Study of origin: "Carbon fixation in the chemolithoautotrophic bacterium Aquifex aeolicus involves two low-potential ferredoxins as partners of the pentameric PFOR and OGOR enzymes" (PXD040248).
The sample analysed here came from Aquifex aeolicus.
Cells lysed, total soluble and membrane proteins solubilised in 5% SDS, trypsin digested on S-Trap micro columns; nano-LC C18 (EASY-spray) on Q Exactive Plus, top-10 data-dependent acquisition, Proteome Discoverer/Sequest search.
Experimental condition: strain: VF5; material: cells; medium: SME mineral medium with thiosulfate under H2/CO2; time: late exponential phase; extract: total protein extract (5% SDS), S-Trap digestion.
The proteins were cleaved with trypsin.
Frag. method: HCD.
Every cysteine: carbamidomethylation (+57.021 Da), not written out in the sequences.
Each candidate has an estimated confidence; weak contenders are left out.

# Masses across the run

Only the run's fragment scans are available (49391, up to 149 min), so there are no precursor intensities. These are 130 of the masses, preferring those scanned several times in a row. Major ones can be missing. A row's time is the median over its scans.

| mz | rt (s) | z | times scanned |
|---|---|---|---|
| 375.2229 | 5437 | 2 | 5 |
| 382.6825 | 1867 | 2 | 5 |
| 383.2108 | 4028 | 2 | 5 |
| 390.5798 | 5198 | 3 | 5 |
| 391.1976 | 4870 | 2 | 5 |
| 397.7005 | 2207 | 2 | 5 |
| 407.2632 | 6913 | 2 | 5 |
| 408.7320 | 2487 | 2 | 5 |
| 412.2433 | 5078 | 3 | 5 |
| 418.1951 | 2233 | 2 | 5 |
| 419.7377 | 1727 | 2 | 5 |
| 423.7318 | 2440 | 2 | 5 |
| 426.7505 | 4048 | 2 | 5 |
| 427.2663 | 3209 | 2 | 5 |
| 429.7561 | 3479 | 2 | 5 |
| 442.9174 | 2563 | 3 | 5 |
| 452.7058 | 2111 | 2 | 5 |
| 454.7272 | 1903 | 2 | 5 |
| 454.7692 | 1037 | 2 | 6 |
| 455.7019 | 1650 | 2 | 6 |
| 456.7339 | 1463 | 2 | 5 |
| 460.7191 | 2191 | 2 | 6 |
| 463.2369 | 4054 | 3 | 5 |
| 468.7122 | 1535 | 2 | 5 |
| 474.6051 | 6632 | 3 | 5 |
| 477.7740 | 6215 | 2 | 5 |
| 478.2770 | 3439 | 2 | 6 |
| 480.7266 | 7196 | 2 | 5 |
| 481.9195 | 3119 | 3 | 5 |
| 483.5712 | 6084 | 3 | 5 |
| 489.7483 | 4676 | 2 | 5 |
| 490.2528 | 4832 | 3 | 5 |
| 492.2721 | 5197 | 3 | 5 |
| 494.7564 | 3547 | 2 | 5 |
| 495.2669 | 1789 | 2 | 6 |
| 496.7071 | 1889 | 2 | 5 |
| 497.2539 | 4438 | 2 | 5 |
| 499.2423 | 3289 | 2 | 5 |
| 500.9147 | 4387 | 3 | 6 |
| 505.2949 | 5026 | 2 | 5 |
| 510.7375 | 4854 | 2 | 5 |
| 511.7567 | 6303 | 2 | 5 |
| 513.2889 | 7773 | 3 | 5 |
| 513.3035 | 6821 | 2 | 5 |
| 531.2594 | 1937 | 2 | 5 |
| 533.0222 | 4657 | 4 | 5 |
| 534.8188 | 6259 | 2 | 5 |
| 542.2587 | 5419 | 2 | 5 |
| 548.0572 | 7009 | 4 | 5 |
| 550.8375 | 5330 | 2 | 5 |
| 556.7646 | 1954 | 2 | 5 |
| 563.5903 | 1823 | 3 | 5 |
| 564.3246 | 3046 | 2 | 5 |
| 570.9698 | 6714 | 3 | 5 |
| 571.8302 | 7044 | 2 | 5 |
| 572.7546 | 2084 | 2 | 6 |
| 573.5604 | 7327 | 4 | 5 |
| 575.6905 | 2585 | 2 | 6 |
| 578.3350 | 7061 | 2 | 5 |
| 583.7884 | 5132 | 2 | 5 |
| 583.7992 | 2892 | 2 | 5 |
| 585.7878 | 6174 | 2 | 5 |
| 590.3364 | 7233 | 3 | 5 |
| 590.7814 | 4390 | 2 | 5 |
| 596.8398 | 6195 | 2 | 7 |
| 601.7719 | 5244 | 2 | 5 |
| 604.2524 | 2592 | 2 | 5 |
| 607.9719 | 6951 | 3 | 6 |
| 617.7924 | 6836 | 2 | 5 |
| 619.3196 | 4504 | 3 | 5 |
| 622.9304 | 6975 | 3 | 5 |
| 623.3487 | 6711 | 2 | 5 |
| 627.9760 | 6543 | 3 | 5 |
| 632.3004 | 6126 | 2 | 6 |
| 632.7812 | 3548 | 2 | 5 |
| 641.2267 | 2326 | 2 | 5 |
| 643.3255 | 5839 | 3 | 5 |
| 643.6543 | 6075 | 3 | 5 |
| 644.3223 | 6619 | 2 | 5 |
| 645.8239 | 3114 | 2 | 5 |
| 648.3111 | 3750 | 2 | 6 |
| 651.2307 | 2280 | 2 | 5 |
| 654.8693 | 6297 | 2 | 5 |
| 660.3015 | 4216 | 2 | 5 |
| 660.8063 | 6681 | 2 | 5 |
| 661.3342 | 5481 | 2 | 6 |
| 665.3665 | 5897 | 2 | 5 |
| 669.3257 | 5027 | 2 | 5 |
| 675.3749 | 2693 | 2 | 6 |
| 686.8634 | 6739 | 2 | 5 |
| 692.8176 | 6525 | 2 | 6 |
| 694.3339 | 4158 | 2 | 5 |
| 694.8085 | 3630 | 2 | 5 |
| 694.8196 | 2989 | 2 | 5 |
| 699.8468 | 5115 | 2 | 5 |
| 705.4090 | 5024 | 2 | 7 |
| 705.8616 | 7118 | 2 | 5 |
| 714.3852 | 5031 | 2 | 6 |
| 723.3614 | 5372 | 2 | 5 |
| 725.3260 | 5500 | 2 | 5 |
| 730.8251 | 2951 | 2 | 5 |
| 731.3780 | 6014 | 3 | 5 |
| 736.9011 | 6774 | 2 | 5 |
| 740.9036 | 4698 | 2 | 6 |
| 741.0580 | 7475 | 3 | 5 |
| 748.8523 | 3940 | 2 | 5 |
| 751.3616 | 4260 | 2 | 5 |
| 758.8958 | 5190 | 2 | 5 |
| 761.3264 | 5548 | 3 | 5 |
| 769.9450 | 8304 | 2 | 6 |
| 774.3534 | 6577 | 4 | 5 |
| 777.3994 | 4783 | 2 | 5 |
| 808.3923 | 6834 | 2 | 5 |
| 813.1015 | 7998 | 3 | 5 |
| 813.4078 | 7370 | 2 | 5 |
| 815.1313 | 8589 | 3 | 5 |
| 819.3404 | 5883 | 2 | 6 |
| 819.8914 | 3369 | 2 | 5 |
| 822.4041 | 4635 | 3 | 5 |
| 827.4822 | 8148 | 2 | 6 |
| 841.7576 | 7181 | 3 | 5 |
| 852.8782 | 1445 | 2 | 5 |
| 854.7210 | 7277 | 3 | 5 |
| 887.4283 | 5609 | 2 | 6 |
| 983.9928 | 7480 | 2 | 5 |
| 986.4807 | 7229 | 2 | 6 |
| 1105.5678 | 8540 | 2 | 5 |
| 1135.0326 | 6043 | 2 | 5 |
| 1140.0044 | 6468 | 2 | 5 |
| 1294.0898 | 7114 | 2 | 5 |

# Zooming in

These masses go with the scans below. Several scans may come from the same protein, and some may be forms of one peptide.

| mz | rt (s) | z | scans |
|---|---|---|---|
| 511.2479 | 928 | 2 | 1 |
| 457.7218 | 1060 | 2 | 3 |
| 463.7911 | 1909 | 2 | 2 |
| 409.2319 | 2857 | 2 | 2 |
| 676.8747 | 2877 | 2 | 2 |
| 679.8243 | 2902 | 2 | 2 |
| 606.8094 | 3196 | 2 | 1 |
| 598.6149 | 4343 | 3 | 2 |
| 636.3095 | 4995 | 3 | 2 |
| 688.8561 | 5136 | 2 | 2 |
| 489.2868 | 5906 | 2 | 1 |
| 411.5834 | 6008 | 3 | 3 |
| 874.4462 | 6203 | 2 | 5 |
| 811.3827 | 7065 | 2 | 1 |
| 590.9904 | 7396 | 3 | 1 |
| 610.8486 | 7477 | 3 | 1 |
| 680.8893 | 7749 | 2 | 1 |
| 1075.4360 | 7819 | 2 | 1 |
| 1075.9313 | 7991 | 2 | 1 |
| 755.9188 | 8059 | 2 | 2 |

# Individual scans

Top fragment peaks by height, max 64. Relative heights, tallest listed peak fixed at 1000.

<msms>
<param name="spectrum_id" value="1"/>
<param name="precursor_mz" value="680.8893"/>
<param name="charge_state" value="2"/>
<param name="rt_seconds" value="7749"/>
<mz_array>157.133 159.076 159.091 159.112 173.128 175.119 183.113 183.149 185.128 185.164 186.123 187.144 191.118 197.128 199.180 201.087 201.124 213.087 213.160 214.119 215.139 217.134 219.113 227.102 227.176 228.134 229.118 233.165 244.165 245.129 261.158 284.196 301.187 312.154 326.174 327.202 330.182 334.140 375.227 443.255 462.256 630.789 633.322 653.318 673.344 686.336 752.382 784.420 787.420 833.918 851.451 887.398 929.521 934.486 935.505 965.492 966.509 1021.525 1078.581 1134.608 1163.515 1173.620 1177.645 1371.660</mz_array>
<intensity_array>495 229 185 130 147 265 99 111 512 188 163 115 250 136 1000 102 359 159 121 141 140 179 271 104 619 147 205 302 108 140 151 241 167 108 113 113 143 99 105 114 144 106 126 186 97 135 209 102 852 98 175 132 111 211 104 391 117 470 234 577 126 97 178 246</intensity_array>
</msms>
Rank 1: IILSFPEVSEVK
Probability: 0.99
Interpreted peaks: 199.18 = a_2 | 227.18 = b_2 | 326.17 = internal-PEV | 375.23 = y_3 | 462.26 = y_4 | 673.34 = y_6-NH3 | 787.42 = y_7 | 934.49 = y_8 | 1021.53 = y_9 | 1134.61 = y_10

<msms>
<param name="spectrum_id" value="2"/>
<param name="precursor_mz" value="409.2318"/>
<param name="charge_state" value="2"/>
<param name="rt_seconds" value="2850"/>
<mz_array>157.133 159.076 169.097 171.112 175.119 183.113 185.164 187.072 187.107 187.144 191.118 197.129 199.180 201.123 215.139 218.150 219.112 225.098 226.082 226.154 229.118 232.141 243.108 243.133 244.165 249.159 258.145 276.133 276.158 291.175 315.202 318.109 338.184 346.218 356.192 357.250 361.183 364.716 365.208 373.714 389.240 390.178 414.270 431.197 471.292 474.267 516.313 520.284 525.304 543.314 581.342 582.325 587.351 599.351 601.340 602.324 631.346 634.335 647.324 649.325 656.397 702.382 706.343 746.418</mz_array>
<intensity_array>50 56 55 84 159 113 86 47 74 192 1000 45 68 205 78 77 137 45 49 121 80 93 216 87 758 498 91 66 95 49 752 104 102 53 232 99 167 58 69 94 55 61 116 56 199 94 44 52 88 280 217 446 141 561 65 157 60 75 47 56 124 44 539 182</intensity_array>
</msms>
Rank 1: AFQNLPK
Probability: 0.99
Interpreted peaks: 191.12 = a_2 | 219.11 = b_2 | 226.15 = y_2-H2O | 244.17 = y_2 | 356.19 = internal-QNL | 357.25 = y_3 | 373.71 = y_6++ | 390.18 = internal-FQN | 471.29 = y_4 | 582.33 = y_5-NH3 | 599.35 = y_5 | 746.42 = y_6

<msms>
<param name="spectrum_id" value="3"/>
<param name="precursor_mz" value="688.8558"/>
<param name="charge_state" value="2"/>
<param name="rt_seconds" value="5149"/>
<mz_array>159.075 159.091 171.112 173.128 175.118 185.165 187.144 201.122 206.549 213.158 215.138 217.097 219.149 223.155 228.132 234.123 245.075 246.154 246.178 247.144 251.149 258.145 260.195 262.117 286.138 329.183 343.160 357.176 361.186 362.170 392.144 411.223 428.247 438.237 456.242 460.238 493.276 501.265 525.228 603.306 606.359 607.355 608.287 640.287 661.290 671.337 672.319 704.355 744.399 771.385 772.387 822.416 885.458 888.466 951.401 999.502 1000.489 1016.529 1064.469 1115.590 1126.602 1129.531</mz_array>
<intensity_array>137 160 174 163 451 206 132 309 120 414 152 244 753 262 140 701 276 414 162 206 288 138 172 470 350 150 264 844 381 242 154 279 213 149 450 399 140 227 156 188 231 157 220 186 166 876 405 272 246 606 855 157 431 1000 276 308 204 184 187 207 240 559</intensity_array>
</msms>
Rank 1: NFVQPVSEDTIK
Probability: 0.75
Also possible: none of these, 0.25
Interpreted peaks: 234.12 = a_2 | 260.20 = y_2 | 262.12 = b_2 | 361.19 = b_3 | 744.40 = a_7 | 772.39 = b_7 | 888.47 = y_8 | 999.50 = y_9-NH3 | 1016.53 = y_9 | 1115.59 = y_10

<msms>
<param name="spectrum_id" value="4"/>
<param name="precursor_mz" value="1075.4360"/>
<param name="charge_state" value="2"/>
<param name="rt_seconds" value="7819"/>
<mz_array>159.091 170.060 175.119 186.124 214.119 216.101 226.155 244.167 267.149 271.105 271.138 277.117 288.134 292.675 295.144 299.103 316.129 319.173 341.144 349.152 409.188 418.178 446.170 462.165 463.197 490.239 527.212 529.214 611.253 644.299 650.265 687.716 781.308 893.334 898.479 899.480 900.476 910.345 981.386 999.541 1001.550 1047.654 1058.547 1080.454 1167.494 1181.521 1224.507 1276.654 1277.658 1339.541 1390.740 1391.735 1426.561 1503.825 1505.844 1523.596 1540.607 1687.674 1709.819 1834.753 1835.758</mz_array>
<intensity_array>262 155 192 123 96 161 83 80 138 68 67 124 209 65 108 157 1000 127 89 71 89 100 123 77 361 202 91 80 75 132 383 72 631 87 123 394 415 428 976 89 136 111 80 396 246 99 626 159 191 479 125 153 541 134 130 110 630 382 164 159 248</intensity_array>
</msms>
Rank 1: WEFFNSDGSVAEMCGNGSR
Probability: 0.99
Interpreted peaks: 159.09 = imm. W | 175.12 = y_1 | 267.15 = internal-FF-CO | 277.12 = internal-EF | 288.13 = a_2 | 295.14 = internal-FF | 316.13 = b_2 | 319.17 = y_3 | 349.15 = internal-FNS | 409.19 = internal-FFN | 463.20 = b_3 | 490.24 = y_5 | 650.27 = y_6 | 781.31 = y_7 | 910.35 = y_8 | 981.39 = y_9 | 1080.45 = y_10 | 1167.49 = y_11 | 1224.51 = y_12 | 1339.54 = y_13 | 1426.56 = y_14 | 1523.60 = y_15-NH3 | 1540.61 = y_15 | 1687.67 = y_16 | 1834.75 = y_17 | 1835.76 = y_17 13C

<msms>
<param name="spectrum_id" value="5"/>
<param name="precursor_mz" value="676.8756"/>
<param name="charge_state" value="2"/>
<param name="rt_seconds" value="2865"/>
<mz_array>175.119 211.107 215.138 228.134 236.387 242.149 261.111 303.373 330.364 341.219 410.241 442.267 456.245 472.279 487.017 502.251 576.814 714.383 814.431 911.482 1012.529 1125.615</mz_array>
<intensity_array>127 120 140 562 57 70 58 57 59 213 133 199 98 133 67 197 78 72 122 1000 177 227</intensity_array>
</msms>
Rank 1: VQLTPPSKPEEK
Probability: 0.90
Interpreted peaks: 211.11 = b_2-NH3 | 215.14 = internal-LT | 228.13 = b_2 | 242.15 = internal-QL | 341.22 = b_3 | 410.24 = internal-PPSK | 442.27 = b_4 | 456.25 = y_8++ | 502.25 = y_4 | 814.43 = y_7 | 911.48 = y_8 | 1012.53 = y_9 | 1125.62 = y_10

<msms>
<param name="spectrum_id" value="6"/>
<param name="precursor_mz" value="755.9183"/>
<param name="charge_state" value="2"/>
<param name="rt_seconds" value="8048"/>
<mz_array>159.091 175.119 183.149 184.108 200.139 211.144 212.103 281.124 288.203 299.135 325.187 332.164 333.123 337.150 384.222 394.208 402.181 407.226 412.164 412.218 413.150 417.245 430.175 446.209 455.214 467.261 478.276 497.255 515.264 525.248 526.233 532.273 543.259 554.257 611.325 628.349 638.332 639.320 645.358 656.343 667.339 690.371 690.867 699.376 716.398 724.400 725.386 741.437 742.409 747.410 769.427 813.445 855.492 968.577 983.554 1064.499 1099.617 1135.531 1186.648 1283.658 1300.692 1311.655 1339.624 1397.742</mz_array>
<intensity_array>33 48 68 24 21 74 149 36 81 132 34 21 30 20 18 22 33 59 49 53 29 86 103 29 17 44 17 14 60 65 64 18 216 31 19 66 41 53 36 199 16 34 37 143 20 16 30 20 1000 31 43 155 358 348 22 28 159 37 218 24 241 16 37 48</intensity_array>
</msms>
Rank 1: IPNSMLIPLDELR
Probability: 0.99
Interpreted peaks: 175.12 = y_1 | 183.15 = a_2 | 184.11 = internal-PN-CO | 211.14 = b_2 | 212.10 = internal-PN | 281.12 = internal-PNS-H2O | 288.20 = y_2 | 299.14 = internal-PNS | 325.19 = b_3 | 332.16 = internal-SML | 333.12 = internal-NSM | 384.22 = a_4 | 394.21 = b_4-H2O | 412.22 = b_4 | 417.25 = y_3 | 430.18 = internal-PNSM | 446.21 = internal-NSML | 455.21 = internal-PLDE | 515.26 = a_5 | 525.25 = b_5-H2O | 526.23 = b_5-NH3 | 532.27 = y_4 | 543.26 = b_5 | 628.35 = a_6 | 638.33 = b_6-H2O | 639.32 = b_6-NH3 | 645.36 = y_5 | 656.34 = b_6 | 690.37 = y_12-H2O++ | 690.87 = y_12-NH3++ | 699.38 = y_12++ | 724.40 = y_6-H2O | 725.39 = y_6-NH3 | 741.44 = a_7 | 742.41 = y_6 | 747.41 = p-NH3++ | 769.43 = b_7 | 855.49 = y_7 | 968.58 = y_8 | 1099.62 = y_9 | 1186.65 = y_10 | 1283.66 = y_11-NH3 | 1300.69 = y_11 | 1397.74 = y_12
Apparently also in the isolation window: NILHPMGWDAFGLPAENAAIK, charge 3, m/z 755.72; its peaks: 478.28 = b_4 | 716.40 = y_7 | 813.45 = y_8 | 983.55 = y_10 | 1064.50 = b_9 | 1135.53 = b_10 | 1339.62 = b_12

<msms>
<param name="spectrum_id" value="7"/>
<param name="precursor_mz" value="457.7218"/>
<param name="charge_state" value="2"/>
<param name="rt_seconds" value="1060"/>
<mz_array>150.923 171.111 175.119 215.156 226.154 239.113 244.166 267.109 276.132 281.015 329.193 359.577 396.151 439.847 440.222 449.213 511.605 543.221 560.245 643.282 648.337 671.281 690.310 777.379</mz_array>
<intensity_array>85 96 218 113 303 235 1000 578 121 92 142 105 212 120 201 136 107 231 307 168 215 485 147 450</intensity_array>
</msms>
Rank 1: HEEFQPK
Probability: 0.98
Interpreted peaks: 226.15 = y_2-H2O | 239.11 = a_2 | 244.17 = y_2 | 267.11 = b_2 | 276.13 = internal-FQ | 396.15 = b_3 | 449.21 = p-NH3++ | 543.22 = b_4 | 643.28 = a_5 | 648.34 = y_5 | 671.28 = b_5 | 777.38 = y_6

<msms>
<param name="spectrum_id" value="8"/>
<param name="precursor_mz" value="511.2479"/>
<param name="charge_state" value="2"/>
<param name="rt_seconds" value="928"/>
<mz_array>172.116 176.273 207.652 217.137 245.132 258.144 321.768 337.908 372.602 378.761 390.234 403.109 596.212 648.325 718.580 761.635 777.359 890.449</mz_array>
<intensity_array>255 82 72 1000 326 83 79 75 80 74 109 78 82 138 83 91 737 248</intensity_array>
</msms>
Rank 1: MLEEEKDK
Probability: 0.99
Interpreted peaks: 217.14 = a_2 | 245.13 = b_2 | 258.14 = internal-EK | 390.23 = y_3 | 648.33 = y_5 | 777.36 = y_6 | 890.45 = y_7

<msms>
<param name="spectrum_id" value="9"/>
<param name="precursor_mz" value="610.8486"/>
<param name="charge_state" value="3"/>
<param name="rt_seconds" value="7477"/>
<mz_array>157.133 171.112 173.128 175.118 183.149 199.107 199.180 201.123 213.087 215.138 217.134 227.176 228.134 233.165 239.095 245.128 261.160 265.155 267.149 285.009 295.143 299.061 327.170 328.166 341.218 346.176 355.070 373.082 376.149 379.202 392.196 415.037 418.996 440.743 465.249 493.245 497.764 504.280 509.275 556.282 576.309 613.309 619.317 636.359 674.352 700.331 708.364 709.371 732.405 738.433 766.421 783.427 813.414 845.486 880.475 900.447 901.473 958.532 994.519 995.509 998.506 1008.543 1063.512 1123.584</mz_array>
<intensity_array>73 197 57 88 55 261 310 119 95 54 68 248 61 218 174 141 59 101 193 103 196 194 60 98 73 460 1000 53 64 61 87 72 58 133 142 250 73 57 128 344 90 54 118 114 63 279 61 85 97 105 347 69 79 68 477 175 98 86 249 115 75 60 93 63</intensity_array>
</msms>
Rank 1: no confident match

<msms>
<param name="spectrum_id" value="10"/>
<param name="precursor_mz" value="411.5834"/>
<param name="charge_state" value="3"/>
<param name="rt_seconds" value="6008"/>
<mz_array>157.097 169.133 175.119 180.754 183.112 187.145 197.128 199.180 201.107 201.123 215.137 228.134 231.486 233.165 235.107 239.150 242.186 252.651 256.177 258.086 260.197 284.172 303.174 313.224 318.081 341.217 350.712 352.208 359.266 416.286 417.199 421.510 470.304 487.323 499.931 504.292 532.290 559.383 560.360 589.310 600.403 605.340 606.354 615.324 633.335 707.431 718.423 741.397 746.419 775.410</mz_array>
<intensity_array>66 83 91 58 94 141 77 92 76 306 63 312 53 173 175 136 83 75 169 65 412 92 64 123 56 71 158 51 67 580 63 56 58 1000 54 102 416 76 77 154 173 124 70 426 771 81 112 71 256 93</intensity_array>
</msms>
Rank 1: VRFETLAGVIK
Probability: 0.99
Interpreted peaks: 157.10 = internal-GV | 187.15 = internal-TL-CO | 197.13 = internal-TL-H2O | 215.14 = internal-TL | 228.13 = internal-AGV | 239.15 = b_2-NH3 | 242.19 = y_2-H2O | 256.18 = b_2 | 260.20 = y_2 | 341.22 = internal-LAGV | 359.27 = y_3 | 416.29 = y_4 | 487.32 = y_5 | 504.29 = a_4 | 532.29 = b_4 | 600.40 = y_6 | 605.34 = a_5 | 615.32 = b_5-H2O | 633.34 = b_5 | 718.42 = a_6 | 746.42 = b_6

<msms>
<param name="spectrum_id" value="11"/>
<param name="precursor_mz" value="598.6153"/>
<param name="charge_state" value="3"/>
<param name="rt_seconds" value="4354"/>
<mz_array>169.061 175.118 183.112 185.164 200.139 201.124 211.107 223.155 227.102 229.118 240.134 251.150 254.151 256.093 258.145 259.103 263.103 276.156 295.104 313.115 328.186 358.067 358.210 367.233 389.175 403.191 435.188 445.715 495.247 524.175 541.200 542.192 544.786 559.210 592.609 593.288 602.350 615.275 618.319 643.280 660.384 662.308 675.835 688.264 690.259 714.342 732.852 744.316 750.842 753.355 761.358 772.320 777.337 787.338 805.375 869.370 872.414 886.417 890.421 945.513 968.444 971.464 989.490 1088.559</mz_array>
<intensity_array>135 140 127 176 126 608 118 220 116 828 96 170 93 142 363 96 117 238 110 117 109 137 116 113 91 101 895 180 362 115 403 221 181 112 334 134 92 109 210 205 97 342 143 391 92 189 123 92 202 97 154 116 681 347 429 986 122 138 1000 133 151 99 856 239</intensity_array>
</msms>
Rank 1: QGSGNDFVVIDDRDEK
Probability: 0.99
Interpreted peaks: 169.06 = b_2-NH3 | 201.12 = internal-ID-CO | 229.12 = internal-ID | 256.09 = b_3-NH3 | 258.15 = y_2-H2O | 259.10 = internal-SGN | 263.10 = internal-DF | 276.16 = y_2 | 313.12 = b_4-NH3 | 328.19 = internal-VID | 389.18 = y_6++ | 445.72 = y_7++ | 495.25 = y_8++ | 541.20 = b_6-H2O | 544.79 = y_9++ | 559.21 = b_6 | 592.61 = p-H2O+++ | 618.32 = y_10++ | 662.31 = y_5 | 675.84 = y_11++ | 688.26 = b_7-H2O | 732.85 = y_12++ | 750.84 = b_14-H2O++ | 761.36 = y_13++ | 777.34 = y_6 | 787.34 = b_8-H2O | 872.41 = y_7-H2O | 886.42 = b_9-H2O | 890.42 = y_7 | 989.49 = y_8 | 1088.56 = y_9

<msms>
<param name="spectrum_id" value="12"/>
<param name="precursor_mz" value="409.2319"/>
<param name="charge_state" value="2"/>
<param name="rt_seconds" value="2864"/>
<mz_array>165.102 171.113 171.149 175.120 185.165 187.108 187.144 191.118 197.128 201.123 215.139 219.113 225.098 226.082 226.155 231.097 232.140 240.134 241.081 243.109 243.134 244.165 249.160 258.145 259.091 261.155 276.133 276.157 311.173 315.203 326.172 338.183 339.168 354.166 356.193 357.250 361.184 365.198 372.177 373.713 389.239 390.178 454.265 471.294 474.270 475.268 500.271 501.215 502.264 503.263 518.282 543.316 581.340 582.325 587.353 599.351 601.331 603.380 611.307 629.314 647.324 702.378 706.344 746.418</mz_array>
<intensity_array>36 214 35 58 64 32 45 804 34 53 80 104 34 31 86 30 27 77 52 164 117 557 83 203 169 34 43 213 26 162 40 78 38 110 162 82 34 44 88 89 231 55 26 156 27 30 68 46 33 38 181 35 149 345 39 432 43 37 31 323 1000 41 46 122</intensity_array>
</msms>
Same precursor as scan 2 and at about the same time. Shared peaks include that scan's b_2, y_2, y_3, y_4, y_5, y_6 and y_6++.
Rank 1: AFQNLPK
Probability: 0.99
Interpreted peaks: 191.12 = a_2 | 219.11 = b_2 | 226.16 = y_2-H2O | 244.17 = y_2 | 356.19 = internal-QNL | 357.25 = y_3 | 365.20 = y_6-NH3++ | 373.71 = y_6++ | 390.18 = internal-FQN | 454.27 = y_4-NH3 | 471.29 = y_4 | 503.26 = internal-FQNL | 582.33 = y_5-NH3 | 599.35 = y_5 | 746.42 = y_6

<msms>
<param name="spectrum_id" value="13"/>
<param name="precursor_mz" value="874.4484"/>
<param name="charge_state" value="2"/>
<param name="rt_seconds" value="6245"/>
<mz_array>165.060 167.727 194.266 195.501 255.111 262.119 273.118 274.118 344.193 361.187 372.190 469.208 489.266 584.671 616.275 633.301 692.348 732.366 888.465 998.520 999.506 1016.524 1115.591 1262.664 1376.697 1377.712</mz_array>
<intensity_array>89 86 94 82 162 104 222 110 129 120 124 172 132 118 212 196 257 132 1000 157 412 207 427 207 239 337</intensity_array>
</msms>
Rank 1: GTNVNFVQPVSEDTIK
Probability: 0.90
Interpreted peaks: 255.11 = b_3-H2O | 262.12 = internal-NF | 273.12 = b_3 | 344.19 = a_4 | 361.19 = internal-VNF | 372.19 = b_4 | 469.21 = b_5-NH3 | 616.28 = b_6-NH3 | 633.30 = b_6 | 692.35 = y_6 | 732.37 = b_7 | 888.47 = y_8 | 998.52 = y_9-H2O | 999.51 = y_9-NH3 | 1016.52 = y_9 | 1115.59 = y_10 | 1262.66 = y_11 | 1376.70 = y_12 | 1377.71 = y_12 13C

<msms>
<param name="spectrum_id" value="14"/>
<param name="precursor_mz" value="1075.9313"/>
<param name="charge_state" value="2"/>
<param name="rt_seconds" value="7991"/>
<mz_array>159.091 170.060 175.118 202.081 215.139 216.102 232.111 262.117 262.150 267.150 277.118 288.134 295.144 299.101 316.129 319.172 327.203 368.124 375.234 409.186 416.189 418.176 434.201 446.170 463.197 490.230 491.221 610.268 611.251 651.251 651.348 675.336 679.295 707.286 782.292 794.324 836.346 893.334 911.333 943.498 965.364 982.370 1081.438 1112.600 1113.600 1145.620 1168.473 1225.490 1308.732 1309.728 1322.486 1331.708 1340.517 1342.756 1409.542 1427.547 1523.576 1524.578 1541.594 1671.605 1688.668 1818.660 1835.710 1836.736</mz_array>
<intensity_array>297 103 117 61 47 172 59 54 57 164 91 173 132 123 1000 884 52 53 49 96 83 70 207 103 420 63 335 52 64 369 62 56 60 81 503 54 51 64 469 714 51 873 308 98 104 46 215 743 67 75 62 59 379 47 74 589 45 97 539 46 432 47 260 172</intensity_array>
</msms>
Relative to scan 4, the neutral mass is about 0.99 Da heavier. The peaks in common include that scan's b_2, b_3, y_1 and y_3. Shifted by that mass: scan 4's y_5 to 491.22, y_6 to 651.25, y_7 to 782.29, y_8 to 911.33, y_9 to 982.37.
Rank 1: WEFFNSDGSVAEMCGN[Deamidated]GSR
Probability: 0.99
Interpreted peaks: 159.09 = imm. W | 175.12 = y_1 | 202.08 = internal-NS | 262.12 = internal-FN | 262.15 = y_2 | 267.15 = internal-FF-CO | 277.12 = internal-EF | 288.13 = a_2 | 295.14 = internal-FF | 316.13 = b_2 | 319.17 = y_3 | 409.19 = internal-FFN | 416.19 = y_4-H2O | 434.20 = y_4 | 463.20 = b_3 | 491.22 = y_5 | 610.27 = b_4 | 651.25 = y_6 | 707.29 = b_5-NH3 | 782.29 = y_7 | 911.33 = y_8 | 982.37 = y_9 | 1081.44 = y_10 | 1168.47 = y_11 | 1225.49 = y_12 | 1340.52 = y_13 | 1409.54 = y_14-H2O | 1427.55 = y_14 | 1523.58 = y_15-H2O | 1524.58 = y_15-NH3 | 1541.59 = y_15 | 1688.67 = y_16

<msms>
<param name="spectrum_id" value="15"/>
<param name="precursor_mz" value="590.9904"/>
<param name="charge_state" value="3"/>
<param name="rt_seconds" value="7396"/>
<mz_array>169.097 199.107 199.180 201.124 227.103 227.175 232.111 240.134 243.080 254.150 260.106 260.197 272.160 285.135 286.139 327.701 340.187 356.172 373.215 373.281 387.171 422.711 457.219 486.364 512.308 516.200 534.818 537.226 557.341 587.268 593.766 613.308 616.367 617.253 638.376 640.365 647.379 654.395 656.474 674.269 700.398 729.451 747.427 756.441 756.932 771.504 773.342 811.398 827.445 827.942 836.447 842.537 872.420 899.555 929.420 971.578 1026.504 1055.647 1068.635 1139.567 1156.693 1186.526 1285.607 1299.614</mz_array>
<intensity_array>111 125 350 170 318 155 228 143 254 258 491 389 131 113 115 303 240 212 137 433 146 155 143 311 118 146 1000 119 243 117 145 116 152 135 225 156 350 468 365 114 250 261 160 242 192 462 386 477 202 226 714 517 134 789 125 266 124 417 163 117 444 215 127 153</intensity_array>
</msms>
Rank 1: VCAFHTGVGADGLILIK
Probability: 0.99
Interpreted peaks: 199.18 = internal-LI-CO | 227.18 = internal-LI | 232.11 = a_2 | 260.11 = b_2 | 260.20 = y_2 | 285.14 = internal-FH | 286.14 = internal-DGL | 356.17 = internal-AFH | 373.28 = y_3 | 387.17 = b_7++ | 457.22 = internal-AFHT | 486.36 = y_4 | 516.20 = internal-CAFH | 638.38 = y_13-H2O++ | 647.38 = y_13++ | 656.47 = y_6 | 747.43 = y_15-H2O++ | 756.44 = y_15++ | 771.50 = y_7 | 773.34 = b_7 | 827.45 = y_16-H2O++ | 827.94 = y_16-NH3++ | 836.45 = y_16++ | 842.54 = y_8 | 872.42 = b_8 | 899.56 = y_9 | 929.42 = b_9 | 1055.65 = y_11 | 1156.69 = y_12 | 1285.61 = b_13

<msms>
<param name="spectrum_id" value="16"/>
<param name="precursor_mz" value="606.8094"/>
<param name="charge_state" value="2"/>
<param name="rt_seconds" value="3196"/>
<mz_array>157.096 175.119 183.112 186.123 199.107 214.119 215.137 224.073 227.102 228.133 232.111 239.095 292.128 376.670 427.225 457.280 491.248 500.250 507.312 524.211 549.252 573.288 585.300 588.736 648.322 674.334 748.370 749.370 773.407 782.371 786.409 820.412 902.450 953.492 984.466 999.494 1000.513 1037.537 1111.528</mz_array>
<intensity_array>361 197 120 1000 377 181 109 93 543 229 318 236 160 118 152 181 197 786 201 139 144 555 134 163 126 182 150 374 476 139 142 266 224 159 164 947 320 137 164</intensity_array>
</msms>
Rank 1: NVPEVTPEEAK
Probability: 0.99
Interpreted peaks: 186.12 = a_2 | 199.11 = internal-TP | 214.12 = b_2 | 227.10 = internal-PE | 491.25 = y_9-H2O++ | 500.25 = y_9++ | 573.29 = y_5 | 674.33 = y_6 | 773.41 = y_7 | 902.45 = y_8 | 999.49 = y_9

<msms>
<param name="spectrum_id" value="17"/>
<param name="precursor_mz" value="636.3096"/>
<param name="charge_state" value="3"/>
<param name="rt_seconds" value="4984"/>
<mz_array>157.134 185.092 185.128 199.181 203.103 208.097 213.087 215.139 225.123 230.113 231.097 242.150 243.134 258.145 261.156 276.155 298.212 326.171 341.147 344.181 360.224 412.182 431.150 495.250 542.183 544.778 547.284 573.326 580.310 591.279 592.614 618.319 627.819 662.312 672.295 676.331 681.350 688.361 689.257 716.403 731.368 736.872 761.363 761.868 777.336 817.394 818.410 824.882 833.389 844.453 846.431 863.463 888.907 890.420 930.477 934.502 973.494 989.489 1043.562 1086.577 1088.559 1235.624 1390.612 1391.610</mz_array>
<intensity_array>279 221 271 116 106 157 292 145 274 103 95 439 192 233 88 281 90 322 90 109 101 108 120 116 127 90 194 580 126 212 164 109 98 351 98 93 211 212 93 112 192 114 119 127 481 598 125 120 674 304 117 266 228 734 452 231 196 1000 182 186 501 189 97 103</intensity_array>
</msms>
Against scan 11, this peptide measures about 113.08 Da heavier. Shared peaks include scan 11's y_6, y_7, y_8, y_8++, y_9, y_9++, y_10++ and y_13++. Moved by the same mass: that scan's b_6 to 672.30 (b_7 here).
Rank 1: LQGSGNDFVVIDDRDEK
Probability: 0.99
Interpreted peaks: 225.12 = b_2-NH3 | 242.15 = b_2 | 258.15 = y_2-H2O | 276.16 = y_2 | 495.25 = y_8++ | 544.78 = y_9++ | 547.28 = y_4 | 618.32 = y_10++ | 662.31 = y_5 | 672.30 = b_7 | 761.36 = y_13++ | 761.87 = y_13++ 13C | 777.34 = y_6 | 824.88 = y_15-NH3++ | 833.39 = y_15++ | 888.91 = y_16-NH3++ | 890.42 = y_7 | 989.49 = y_8 | 1088.56 = y_9 | 1235.62 = y_10

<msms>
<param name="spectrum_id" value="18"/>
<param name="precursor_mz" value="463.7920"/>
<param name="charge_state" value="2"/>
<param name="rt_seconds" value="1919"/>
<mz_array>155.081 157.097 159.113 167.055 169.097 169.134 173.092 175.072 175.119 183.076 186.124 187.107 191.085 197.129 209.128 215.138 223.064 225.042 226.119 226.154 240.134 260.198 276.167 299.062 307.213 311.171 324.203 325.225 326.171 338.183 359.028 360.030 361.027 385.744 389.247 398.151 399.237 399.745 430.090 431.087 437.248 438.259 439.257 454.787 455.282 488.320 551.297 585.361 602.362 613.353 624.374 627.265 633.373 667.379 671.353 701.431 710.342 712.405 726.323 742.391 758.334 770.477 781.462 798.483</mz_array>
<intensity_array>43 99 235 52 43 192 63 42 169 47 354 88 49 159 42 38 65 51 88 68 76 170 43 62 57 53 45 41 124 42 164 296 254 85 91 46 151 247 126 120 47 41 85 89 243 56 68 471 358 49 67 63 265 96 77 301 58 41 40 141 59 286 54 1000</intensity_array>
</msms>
Rank 1: KPVNVLTR
Probability: 0.99
Interpreted peaks: 175.12 = y_1 | 209.13 = b_2-NH3 | 226.15 = b_2 | 276.17 = y_2 | 307.21 = b_3-H2O | 311.17 = internal-PVN | 325.23 = b_3 | 389.25 = y_3 | 399.75 = y_7++ | 454.79 = p-H2O++ | 455.28 = p-NH3++ | 488.32 = y_4 | 602.36 = y_5 | 624.37 = internal-PVNVLT | 701.43 = y_6 | 781.46 = y_7-NH3 | 798.48 = y_7

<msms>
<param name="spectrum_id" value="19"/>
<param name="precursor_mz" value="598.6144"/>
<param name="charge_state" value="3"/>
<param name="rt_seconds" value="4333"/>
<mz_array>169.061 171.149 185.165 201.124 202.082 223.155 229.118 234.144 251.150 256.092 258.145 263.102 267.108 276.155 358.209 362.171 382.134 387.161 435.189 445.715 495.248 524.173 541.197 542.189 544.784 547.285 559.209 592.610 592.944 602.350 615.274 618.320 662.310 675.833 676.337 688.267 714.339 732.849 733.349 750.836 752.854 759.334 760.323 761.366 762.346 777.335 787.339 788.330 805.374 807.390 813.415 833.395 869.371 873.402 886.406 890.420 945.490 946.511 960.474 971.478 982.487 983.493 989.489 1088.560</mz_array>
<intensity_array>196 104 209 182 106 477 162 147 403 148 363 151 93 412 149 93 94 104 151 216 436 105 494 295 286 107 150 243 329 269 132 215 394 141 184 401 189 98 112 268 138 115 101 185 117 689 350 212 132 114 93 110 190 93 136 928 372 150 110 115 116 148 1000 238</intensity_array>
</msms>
The same precursor as scan 11 and at about the same time. The peaks in common include that scan's y_8, y_8++, y_9, y_9++, y_10++, y_11++, y_12++ and y_13++.
Rank 1: QGSGNDFVVIDDRDEK
Probability: 0.99
Interpreted peaks: 169.06 = b_2-NH3 | 201.12 = internal-ID-CO | 202.08 = internal-GSG | 229.12 = internal-ID | 256.09 = b_3-NH3 | 258.15 = y_2-H2O | 263.10 = internal-DF | 276.16 = y_2 | 362.17 = internal-DFV | 387.16 = internal-DDR | 445.72 = y_7++ | 495.25 = y_8++ | 541.20 = b_6-H2O | 542.19 = b_6-NH3 | 544.78 = y_9++ | 547.29 = y_4 | 559.21 = b_6 | 592.61 = p-H2O+++ | 592.94 = p-NH3+++ | 618.32 = y_10++ | 662.31 = y_5 | 675.83 = y_11++ | 676.34 = y_11++ 13C | 688.27 = b_7-H2O | 732.85 = y_12++ | 733.35 = y_12++ 13C | 750.84 = b_14-H2O++ | 752.85 = y_13-NH3++ | 759.33 = y_6-H2O | 760.32 = y_6-NH3 | 761.37 = y_13++ | 777.34 = y_6 | 787.34 = b_8-H2O | 788.33 = b_8-NH3 | 833.40 = y_15++ | 873.40 = y_7-NH3 | 886.41 = b_9-H2O | 890.42 = y_7 | 971.48 = y_8-H2O | 989.49 = y_8 | 1088.56 = y_9

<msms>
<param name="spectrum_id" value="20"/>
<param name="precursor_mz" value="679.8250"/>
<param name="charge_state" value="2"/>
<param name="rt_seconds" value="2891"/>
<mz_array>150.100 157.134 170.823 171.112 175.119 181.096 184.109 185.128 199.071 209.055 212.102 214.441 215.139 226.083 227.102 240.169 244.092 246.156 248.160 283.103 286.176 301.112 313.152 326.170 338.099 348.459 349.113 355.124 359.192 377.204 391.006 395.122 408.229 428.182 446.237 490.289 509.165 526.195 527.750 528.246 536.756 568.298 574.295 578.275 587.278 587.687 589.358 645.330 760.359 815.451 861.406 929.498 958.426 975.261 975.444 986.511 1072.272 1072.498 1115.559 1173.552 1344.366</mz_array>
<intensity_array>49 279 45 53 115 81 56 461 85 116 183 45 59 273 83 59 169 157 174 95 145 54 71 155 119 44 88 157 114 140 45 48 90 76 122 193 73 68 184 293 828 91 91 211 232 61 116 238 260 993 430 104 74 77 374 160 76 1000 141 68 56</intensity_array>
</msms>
Rank 1: ENEGNPEVIETK
Probability: 0.99
Interpreted peaks: 226.08 = b_2-H2O | 244.09 = b_2 | 248.16 = y_2 | 283.10 = internal-NEG-H2O | 301.11 = internal-NEG | 326.17 = internal-PEV | 355.12 = b_3-H2O | 359.19 = y_3-H2O | 377.20 = y_3 | 408.23 = y_7++ | 490.29 = y_4 | 526.20 = b_5-H2O | 568.30 = internal-PEVIE | 589.36 = y_5 | 815.45 = y_7 | 929.50 = y_8 | 986.51 = y_9 | 1115.56 = y_10
Apparently also in the isolation window: ALTPNTDAQAEAR, charge 2, m/z 679.34; its peaks: 175.12 = y_1 | 185.13 = b_2 | 246.16 = y_2 | 286.18 = b_3 | 446.24 = y_4 | 574.30 = y_5 | 645.33 = y_6 | 760.36 = y_7 | 861.41 = y_8 | 975.44 = y_9 | 1072.50 = y_10 | 1173.55 = y_11

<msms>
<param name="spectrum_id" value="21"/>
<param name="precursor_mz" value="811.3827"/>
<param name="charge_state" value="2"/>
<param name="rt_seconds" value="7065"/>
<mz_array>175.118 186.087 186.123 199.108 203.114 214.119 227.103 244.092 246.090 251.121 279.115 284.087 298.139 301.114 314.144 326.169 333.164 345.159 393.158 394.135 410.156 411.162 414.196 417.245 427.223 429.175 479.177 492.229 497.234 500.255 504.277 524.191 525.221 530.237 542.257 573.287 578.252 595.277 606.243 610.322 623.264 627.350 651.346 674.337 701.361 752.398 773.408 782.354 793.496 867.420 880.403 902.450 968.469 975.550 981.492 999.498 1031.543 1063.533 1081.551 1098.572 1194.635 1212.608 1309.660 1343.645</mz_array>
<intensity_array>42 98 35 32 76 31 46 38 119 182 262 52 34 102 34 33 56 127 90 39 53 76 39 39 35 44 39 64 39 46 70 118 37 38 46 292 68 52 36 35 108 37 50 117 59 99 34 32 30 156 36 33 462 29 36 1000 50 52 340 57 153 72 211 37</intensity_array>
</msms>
Relative to scan 16, this peptide measures about 409.15 Da heavier. Recurring here: that scan's y_5, y_6, y_7, y_8, y_9 and y_9++. Shifted by that mass: that scan's b_2 to 623.26 (b_5 here).
Rank 1: MFMNVPEVTPEEAK
Probability: 0.99
Interpreted peaks: 186.12 = internal-NV-CO | 199.11 = internal-TP | 214.12 = internal-NV | 227.10 = internal-PE | 246.09 = internal-MN | 251.12 = a_2 | 279.12 = b_2 | 326.17 = internal-VPE | 345.16 = internal-MNV | 393.16 = internal-FMN | 410.16 = b_3 | 492.23 = internal-FMNV | 500.26 = y_9++ | 524.19 = b_4 | 573.29 = y_5 | 595.28 = a_5 | 606.24 = b_5-NH3 | 623.26 = b_5 | 674.34 = y_6 | 773.41 = y_7 | 902.45 = y_8 | 981.49 = y_9-H2O | 999.50 = y_9 | 1081.55 = y_10-NH3 | 1098.57 = y_10 | 1212.61 = y_11 | 1343.65 = y_12

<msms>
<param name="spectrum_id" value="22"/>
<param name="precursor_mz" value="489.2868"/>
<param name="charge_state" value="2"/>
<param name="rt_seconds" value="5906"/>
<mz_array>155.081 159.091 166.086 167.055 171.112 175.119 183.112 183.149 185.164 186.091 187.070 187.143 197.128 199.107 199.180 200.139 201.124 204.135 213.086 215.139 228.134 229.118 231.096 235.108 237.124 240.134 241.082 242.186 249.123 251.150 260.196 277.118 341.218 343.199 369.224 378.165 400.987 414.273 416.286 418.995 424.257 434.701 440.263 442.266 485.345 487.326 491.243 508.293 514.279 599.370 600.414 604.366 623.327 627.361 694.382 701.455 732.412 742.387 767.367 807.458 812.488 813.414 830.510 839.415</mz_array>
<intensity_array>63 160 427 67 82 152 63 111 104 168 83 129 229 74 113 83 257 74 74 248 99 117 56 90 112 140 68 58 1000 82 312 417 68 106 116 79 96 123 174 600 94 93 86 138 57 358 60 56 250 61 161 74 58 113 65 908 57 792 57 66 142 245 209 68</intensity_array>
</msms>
Relative to scan 10, this peptide measures about 255.17 Da lighter. Shared peaks include that scan's y_2, y_4 and y_5. Moved by the same mass: scan 10's b_4 to 277.12 (b_2 here), b_5 to 378.17 (b_3 here).
Rank 1: FETLAGVIK
Probability: 0.99
Interpreted peaks: 228.13 = internal-AGV | 242.19 = y_2-H2O | 249.12 = a_2 | 260.20 = y_2 | 277.12 = b_2 | 341.22 = internal-LAGV | 343.20 = internal-TLAG | 378.17 = b_3 | 416.29 = y_4 | 487.33 = y_5 | 701.46 = y_7 | 812.49 = y_8-H2O

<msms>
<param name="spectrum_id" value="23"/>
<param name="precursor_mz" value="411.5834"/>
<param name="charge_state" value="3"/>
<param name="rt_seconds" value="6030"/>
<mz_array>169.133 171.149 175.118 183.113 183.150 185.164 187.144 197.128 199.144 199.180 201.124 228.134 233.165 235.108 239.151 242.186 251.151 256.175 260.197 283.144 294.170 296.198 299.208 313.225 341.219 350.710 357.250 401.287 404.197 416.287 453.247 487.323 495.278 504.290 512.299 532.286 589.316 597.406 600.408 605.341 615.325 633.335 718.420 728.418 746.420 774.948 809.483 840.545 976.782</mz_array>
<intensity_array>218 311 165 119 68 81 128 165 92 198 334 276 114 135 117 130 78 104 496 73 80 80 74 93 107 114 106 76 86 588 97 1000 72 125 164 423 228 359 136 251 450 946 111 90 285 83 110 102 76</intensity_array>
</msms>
The same precursor as scan 10 and at about the same time. Recurring here: scan 10's b_2, b_4, b_5, b_6, y_2, y_4, y_5 and y_6.
Rank 1: VRFETLAGVIK
Probability: 0.99
Interpreted peaks: 228.13 = internal-AGV | 239.15 = b_2-NH3 | 242.19 = y_2-H2O | 256.18 = b_2 | 260.20 = y_2 | 341.22 = internal-LAGV | 416.29 = y_4 | 487.32 = y_5 | 504.29 = a_4 | 532.29 = b_4 | 600.41 = y_6 | 605.34 = a_5 | 615.33 = b_5-H2O | 633.34 = b_5 | 718.42 = a_6 | 746.42 = b_6

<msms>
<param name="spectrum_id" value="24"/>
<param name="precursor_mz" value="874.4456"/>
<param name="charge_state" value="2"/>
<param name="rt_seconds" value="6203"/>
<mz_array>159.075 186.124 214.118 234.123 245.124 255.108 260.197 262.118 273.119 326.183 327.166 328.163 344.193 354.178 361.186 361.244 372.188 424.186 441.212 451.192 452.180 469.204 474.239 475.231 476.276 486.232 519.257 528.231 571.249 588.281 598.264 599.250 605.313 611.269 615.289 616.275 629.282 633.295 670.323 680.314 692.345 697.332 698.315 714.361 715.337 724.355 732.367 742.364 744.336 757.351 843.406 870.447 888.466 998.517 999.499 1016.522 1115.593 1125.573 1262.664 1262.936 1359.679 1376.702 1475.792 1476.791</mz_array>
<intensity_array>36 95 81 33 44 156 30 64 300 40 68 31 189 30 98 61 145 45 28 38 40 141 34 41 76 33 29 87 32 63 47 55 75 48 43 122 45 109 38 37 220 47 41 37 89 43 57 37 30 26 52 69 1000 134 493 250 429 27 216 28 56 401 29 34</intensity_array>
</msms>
The same precursor as scan 13. The peaks in common include scan 13's b_6, b_7, y_6, y_8, y_9, y_10, y_11 and y_12.
Rank 1: GTNVNFVQPVSEDTIK
Probability: 0.99
Interpreted peaks: 159.08 = b_2 | 186.12 = internal-NV-CO | 214.12 = internal-NV | 234.12 = internal-NF-CO | 245.12 = a_3 | 255.11 = b_3-H2O | 260.20 = y_2 | 262.12 = internal-NF | 273.12 = b_3 | 328.16 = internal-NVN | 344.19 = a_4 | 354.18 = b_4-H2O | 361.19 = internal-VNF | 361.24 = y_3 | 372.19 = b_4 | 469.20 = b_5-NH3 | 475.23 = internal-NVNF | 476.28 = y_4 | 486.23 = b_5 | 528.23 = internal-PVSED | 588.28 = y_5-NH3 | 605.31 = y_5 | 615.29 = b_6-H2O | 616.28 = b_6-NH3 | 629.28 = internal-PVSEDT | 633.30 = b_6 | 692.35 = y_6 | 714.36 = b_7-H2O | 715.34 = b_7-NH3 | 732.37 = b_7 | 843.41 = b_8-NH3 | 870.45 = y_8-H2O | 888.47 = y_8 | 998.52 = y_9-H2O | 999.50 = y_9-NH3 | 1016.52 = y_9 | 1115.59 = y_10 | 1125.57 = b_11-H2O | 1262.66 = y_11 | 1359.68 = y_12-NH3 | 1376.70 = y_12

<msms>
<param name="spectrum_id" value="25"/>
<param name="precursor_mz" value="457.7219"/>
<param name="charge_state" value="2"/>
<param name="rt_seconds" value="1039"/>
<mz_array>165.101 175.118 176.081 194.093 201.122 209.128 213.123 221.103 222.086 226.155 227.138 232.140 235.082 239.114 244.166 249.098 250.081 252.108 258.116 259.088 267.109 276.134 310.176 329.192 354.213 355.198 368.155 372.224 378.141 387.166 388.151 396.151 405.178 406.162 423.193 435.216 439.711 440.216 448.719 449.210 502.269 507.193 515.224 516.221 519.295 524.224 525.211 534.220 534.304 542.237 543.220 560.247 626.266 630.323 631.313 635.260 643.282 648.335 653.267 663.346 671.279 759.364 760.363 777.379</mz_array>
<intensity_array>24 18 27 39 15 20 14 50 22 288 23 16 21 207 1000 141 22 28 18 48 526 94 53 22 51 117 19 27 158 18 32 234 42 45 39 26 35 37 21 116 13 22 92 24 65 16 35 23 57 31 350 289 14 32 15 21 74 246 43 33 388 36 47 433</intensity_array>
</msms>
Same precursor as scan 7 and at about the same time. Recurring here: that scan's b_2, b_3, b_4, b_5, y_2, y_5 and y_6.
Rank 1: HEEFQPK
Probability: 0.99
Interpreted peaks: 226.16 = y_2-H2O | 227.14 = y_2-NH3 | 239.11 = a_2 | 244.17 = y_2 | 249.10 = b_2-H2O | 267.11 = b_2 | 276.13 = internal-FQ | 354.21 = y_3-H2O | 355.20 = y_3-NH3 | 368.16 = a_3 | 372.22 = y_3 | 378.14 = b_3-H2O | 387.17 = internal-EFQ-H2O | 388.15 = internal-EEF-H2O | 396.15 = b_3 | 405.18 = internal-EFQ | 406.16 = internal-EEF | 448.72 = p-H2O++ | 449.21 = p-NH3++ | 502.27 = y_4-NH3 | 515.22 = a_4 | 519.30 = y_4 | 525.21 = b_4-H2O | 534.22 = internal-EEFQ | 543.22 = b_4 | 630.32 = y_5-H2O | 631.31 = y_5-NH3 | 643.28 = a_5 | 648.34 = y_5 | 653.27 = b_5-H2O | 671.28 = b_5 | 759.36 = y_6-H2O | 777.38 = y_6

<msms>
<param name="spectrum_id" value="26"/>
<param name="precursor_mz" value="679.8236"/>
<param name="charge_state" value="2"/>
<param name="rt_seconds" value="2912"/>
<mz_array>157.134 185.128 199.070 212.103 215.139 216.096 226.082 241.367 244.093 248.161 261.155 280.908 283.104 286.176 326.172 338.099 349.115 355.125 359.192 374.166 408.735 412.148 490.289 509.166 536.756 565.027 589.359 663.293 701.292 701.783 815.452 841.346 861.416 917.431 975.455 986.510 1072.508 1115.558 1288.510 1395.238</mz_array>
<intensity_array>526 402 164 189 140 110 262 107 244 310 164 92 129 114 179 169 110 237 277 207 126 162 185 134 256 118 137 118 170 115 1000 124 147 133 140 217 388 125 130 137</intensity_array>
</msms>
Same precursor as scan 20 and at about the same time. The peaks in common include scan 20's b_2, y_2, y_4, y_5, y_7, y_9 and y_10.
Rank 1: ENEGNPEVIETK
Probability: 0.99
Interpreted peaks: 216.10 = a_2 | 226.08 = b_2-H2O | 244.09 = b_2 | 248.16 = y_2 | 326.17 = internal-PEV | 355.13 = b_3-H2O | 359.19 = y_3-H2O | 412.15 = b_4-H2O | 490.29 = y_4 | 589.36 = y_5 | 815.45 = y_7 | 986.51 = y_9 | 1115.56 = y_10

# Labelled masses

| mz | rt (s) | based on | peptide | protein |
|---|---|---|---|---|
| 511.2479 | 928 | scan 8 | MLEEEKDK | Rhodanese domain-containing protein (O66774) |
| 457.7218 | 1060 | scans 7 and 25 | HEEFQPK | dapF |
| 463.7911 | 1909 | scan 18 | KPVNVLTR | dapF |
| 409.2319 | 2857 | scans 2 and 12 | AFQNLPK | Rhodanese domain-containing protein (O66774) |
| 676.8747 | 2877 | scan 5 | VQLTPPSKPEEK | dapF |
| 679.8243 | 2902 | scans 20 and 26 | ENEGNPEVIETK | Uncharacterized protein (O67851) |
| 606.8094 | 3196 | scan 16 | NVPEVTPEEAK | Rhodanese domain-containing protein (O66774) |
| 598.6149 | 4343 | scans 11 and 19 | QGSGNDFVVIDDRDEK | dapF |
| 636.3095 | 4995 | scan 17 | LQGSGNDFVVIDDRDEK | dapF |
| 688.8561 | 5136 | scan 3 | NFVQPVSEDTIK (uncertain) | dapF, if the peptide is right |
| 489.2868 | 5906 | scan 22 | FETLAGVIK | dapF |
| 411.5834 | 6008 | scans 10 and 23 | VRFETLAGVIK | dapF |
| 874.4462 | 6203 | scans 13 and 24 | GTNVNFVQPVSEDTIK | dapF |
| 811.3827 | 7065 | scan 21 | MFMNVPEVTPEEAK | Rhodanese domain-containing protein (O66774) |
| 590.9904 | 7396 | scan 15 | VCAFHTGVGADGLILIK | dapF |
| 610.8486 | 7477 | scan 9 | no label | - |
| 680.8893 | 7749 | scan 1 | IILSFPEVSEVK | Uncharacterized protein (O67851) |
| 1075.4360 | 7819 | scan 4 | WEFFNSDGSVAEMCGNGSR | dapF |
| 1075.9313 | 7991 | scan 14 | WEFFNSDGSVAEMCGN[Deamidated]GSR | dapF |
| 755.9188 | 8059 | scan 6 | IPNSMLIPLDELR | Rhodanese domain-containing protein (O66774) |

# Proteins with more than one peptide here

- Scans 1, 20 and 26: 2 peptides of Uncharacterized protein (aq_2073, O67851). These scans cover residues 212-223 and 310-321 of its 385 residues.
- Scans 2, 6, 8, 12, 16 and 21: 5 peptides of Rhodanese domain-containing protein (aq_477, O66774). These scans cover residues 1-14, 16-23, 40-52 and 54-60 of its 110 residues.
- Scans 4, 5, 7, 10, 11, 13, 14, 15, 17, 18, 19, 22, 23, 24 and 25: 10 peptides of Diaminopimelate epimerase (dapF, O67693). These scans cover residues 6-22, 41-57, 68-86, 102-112, 124-135, 178-200 and 235-242 of its 279 residues. Scan 3 may belong here too.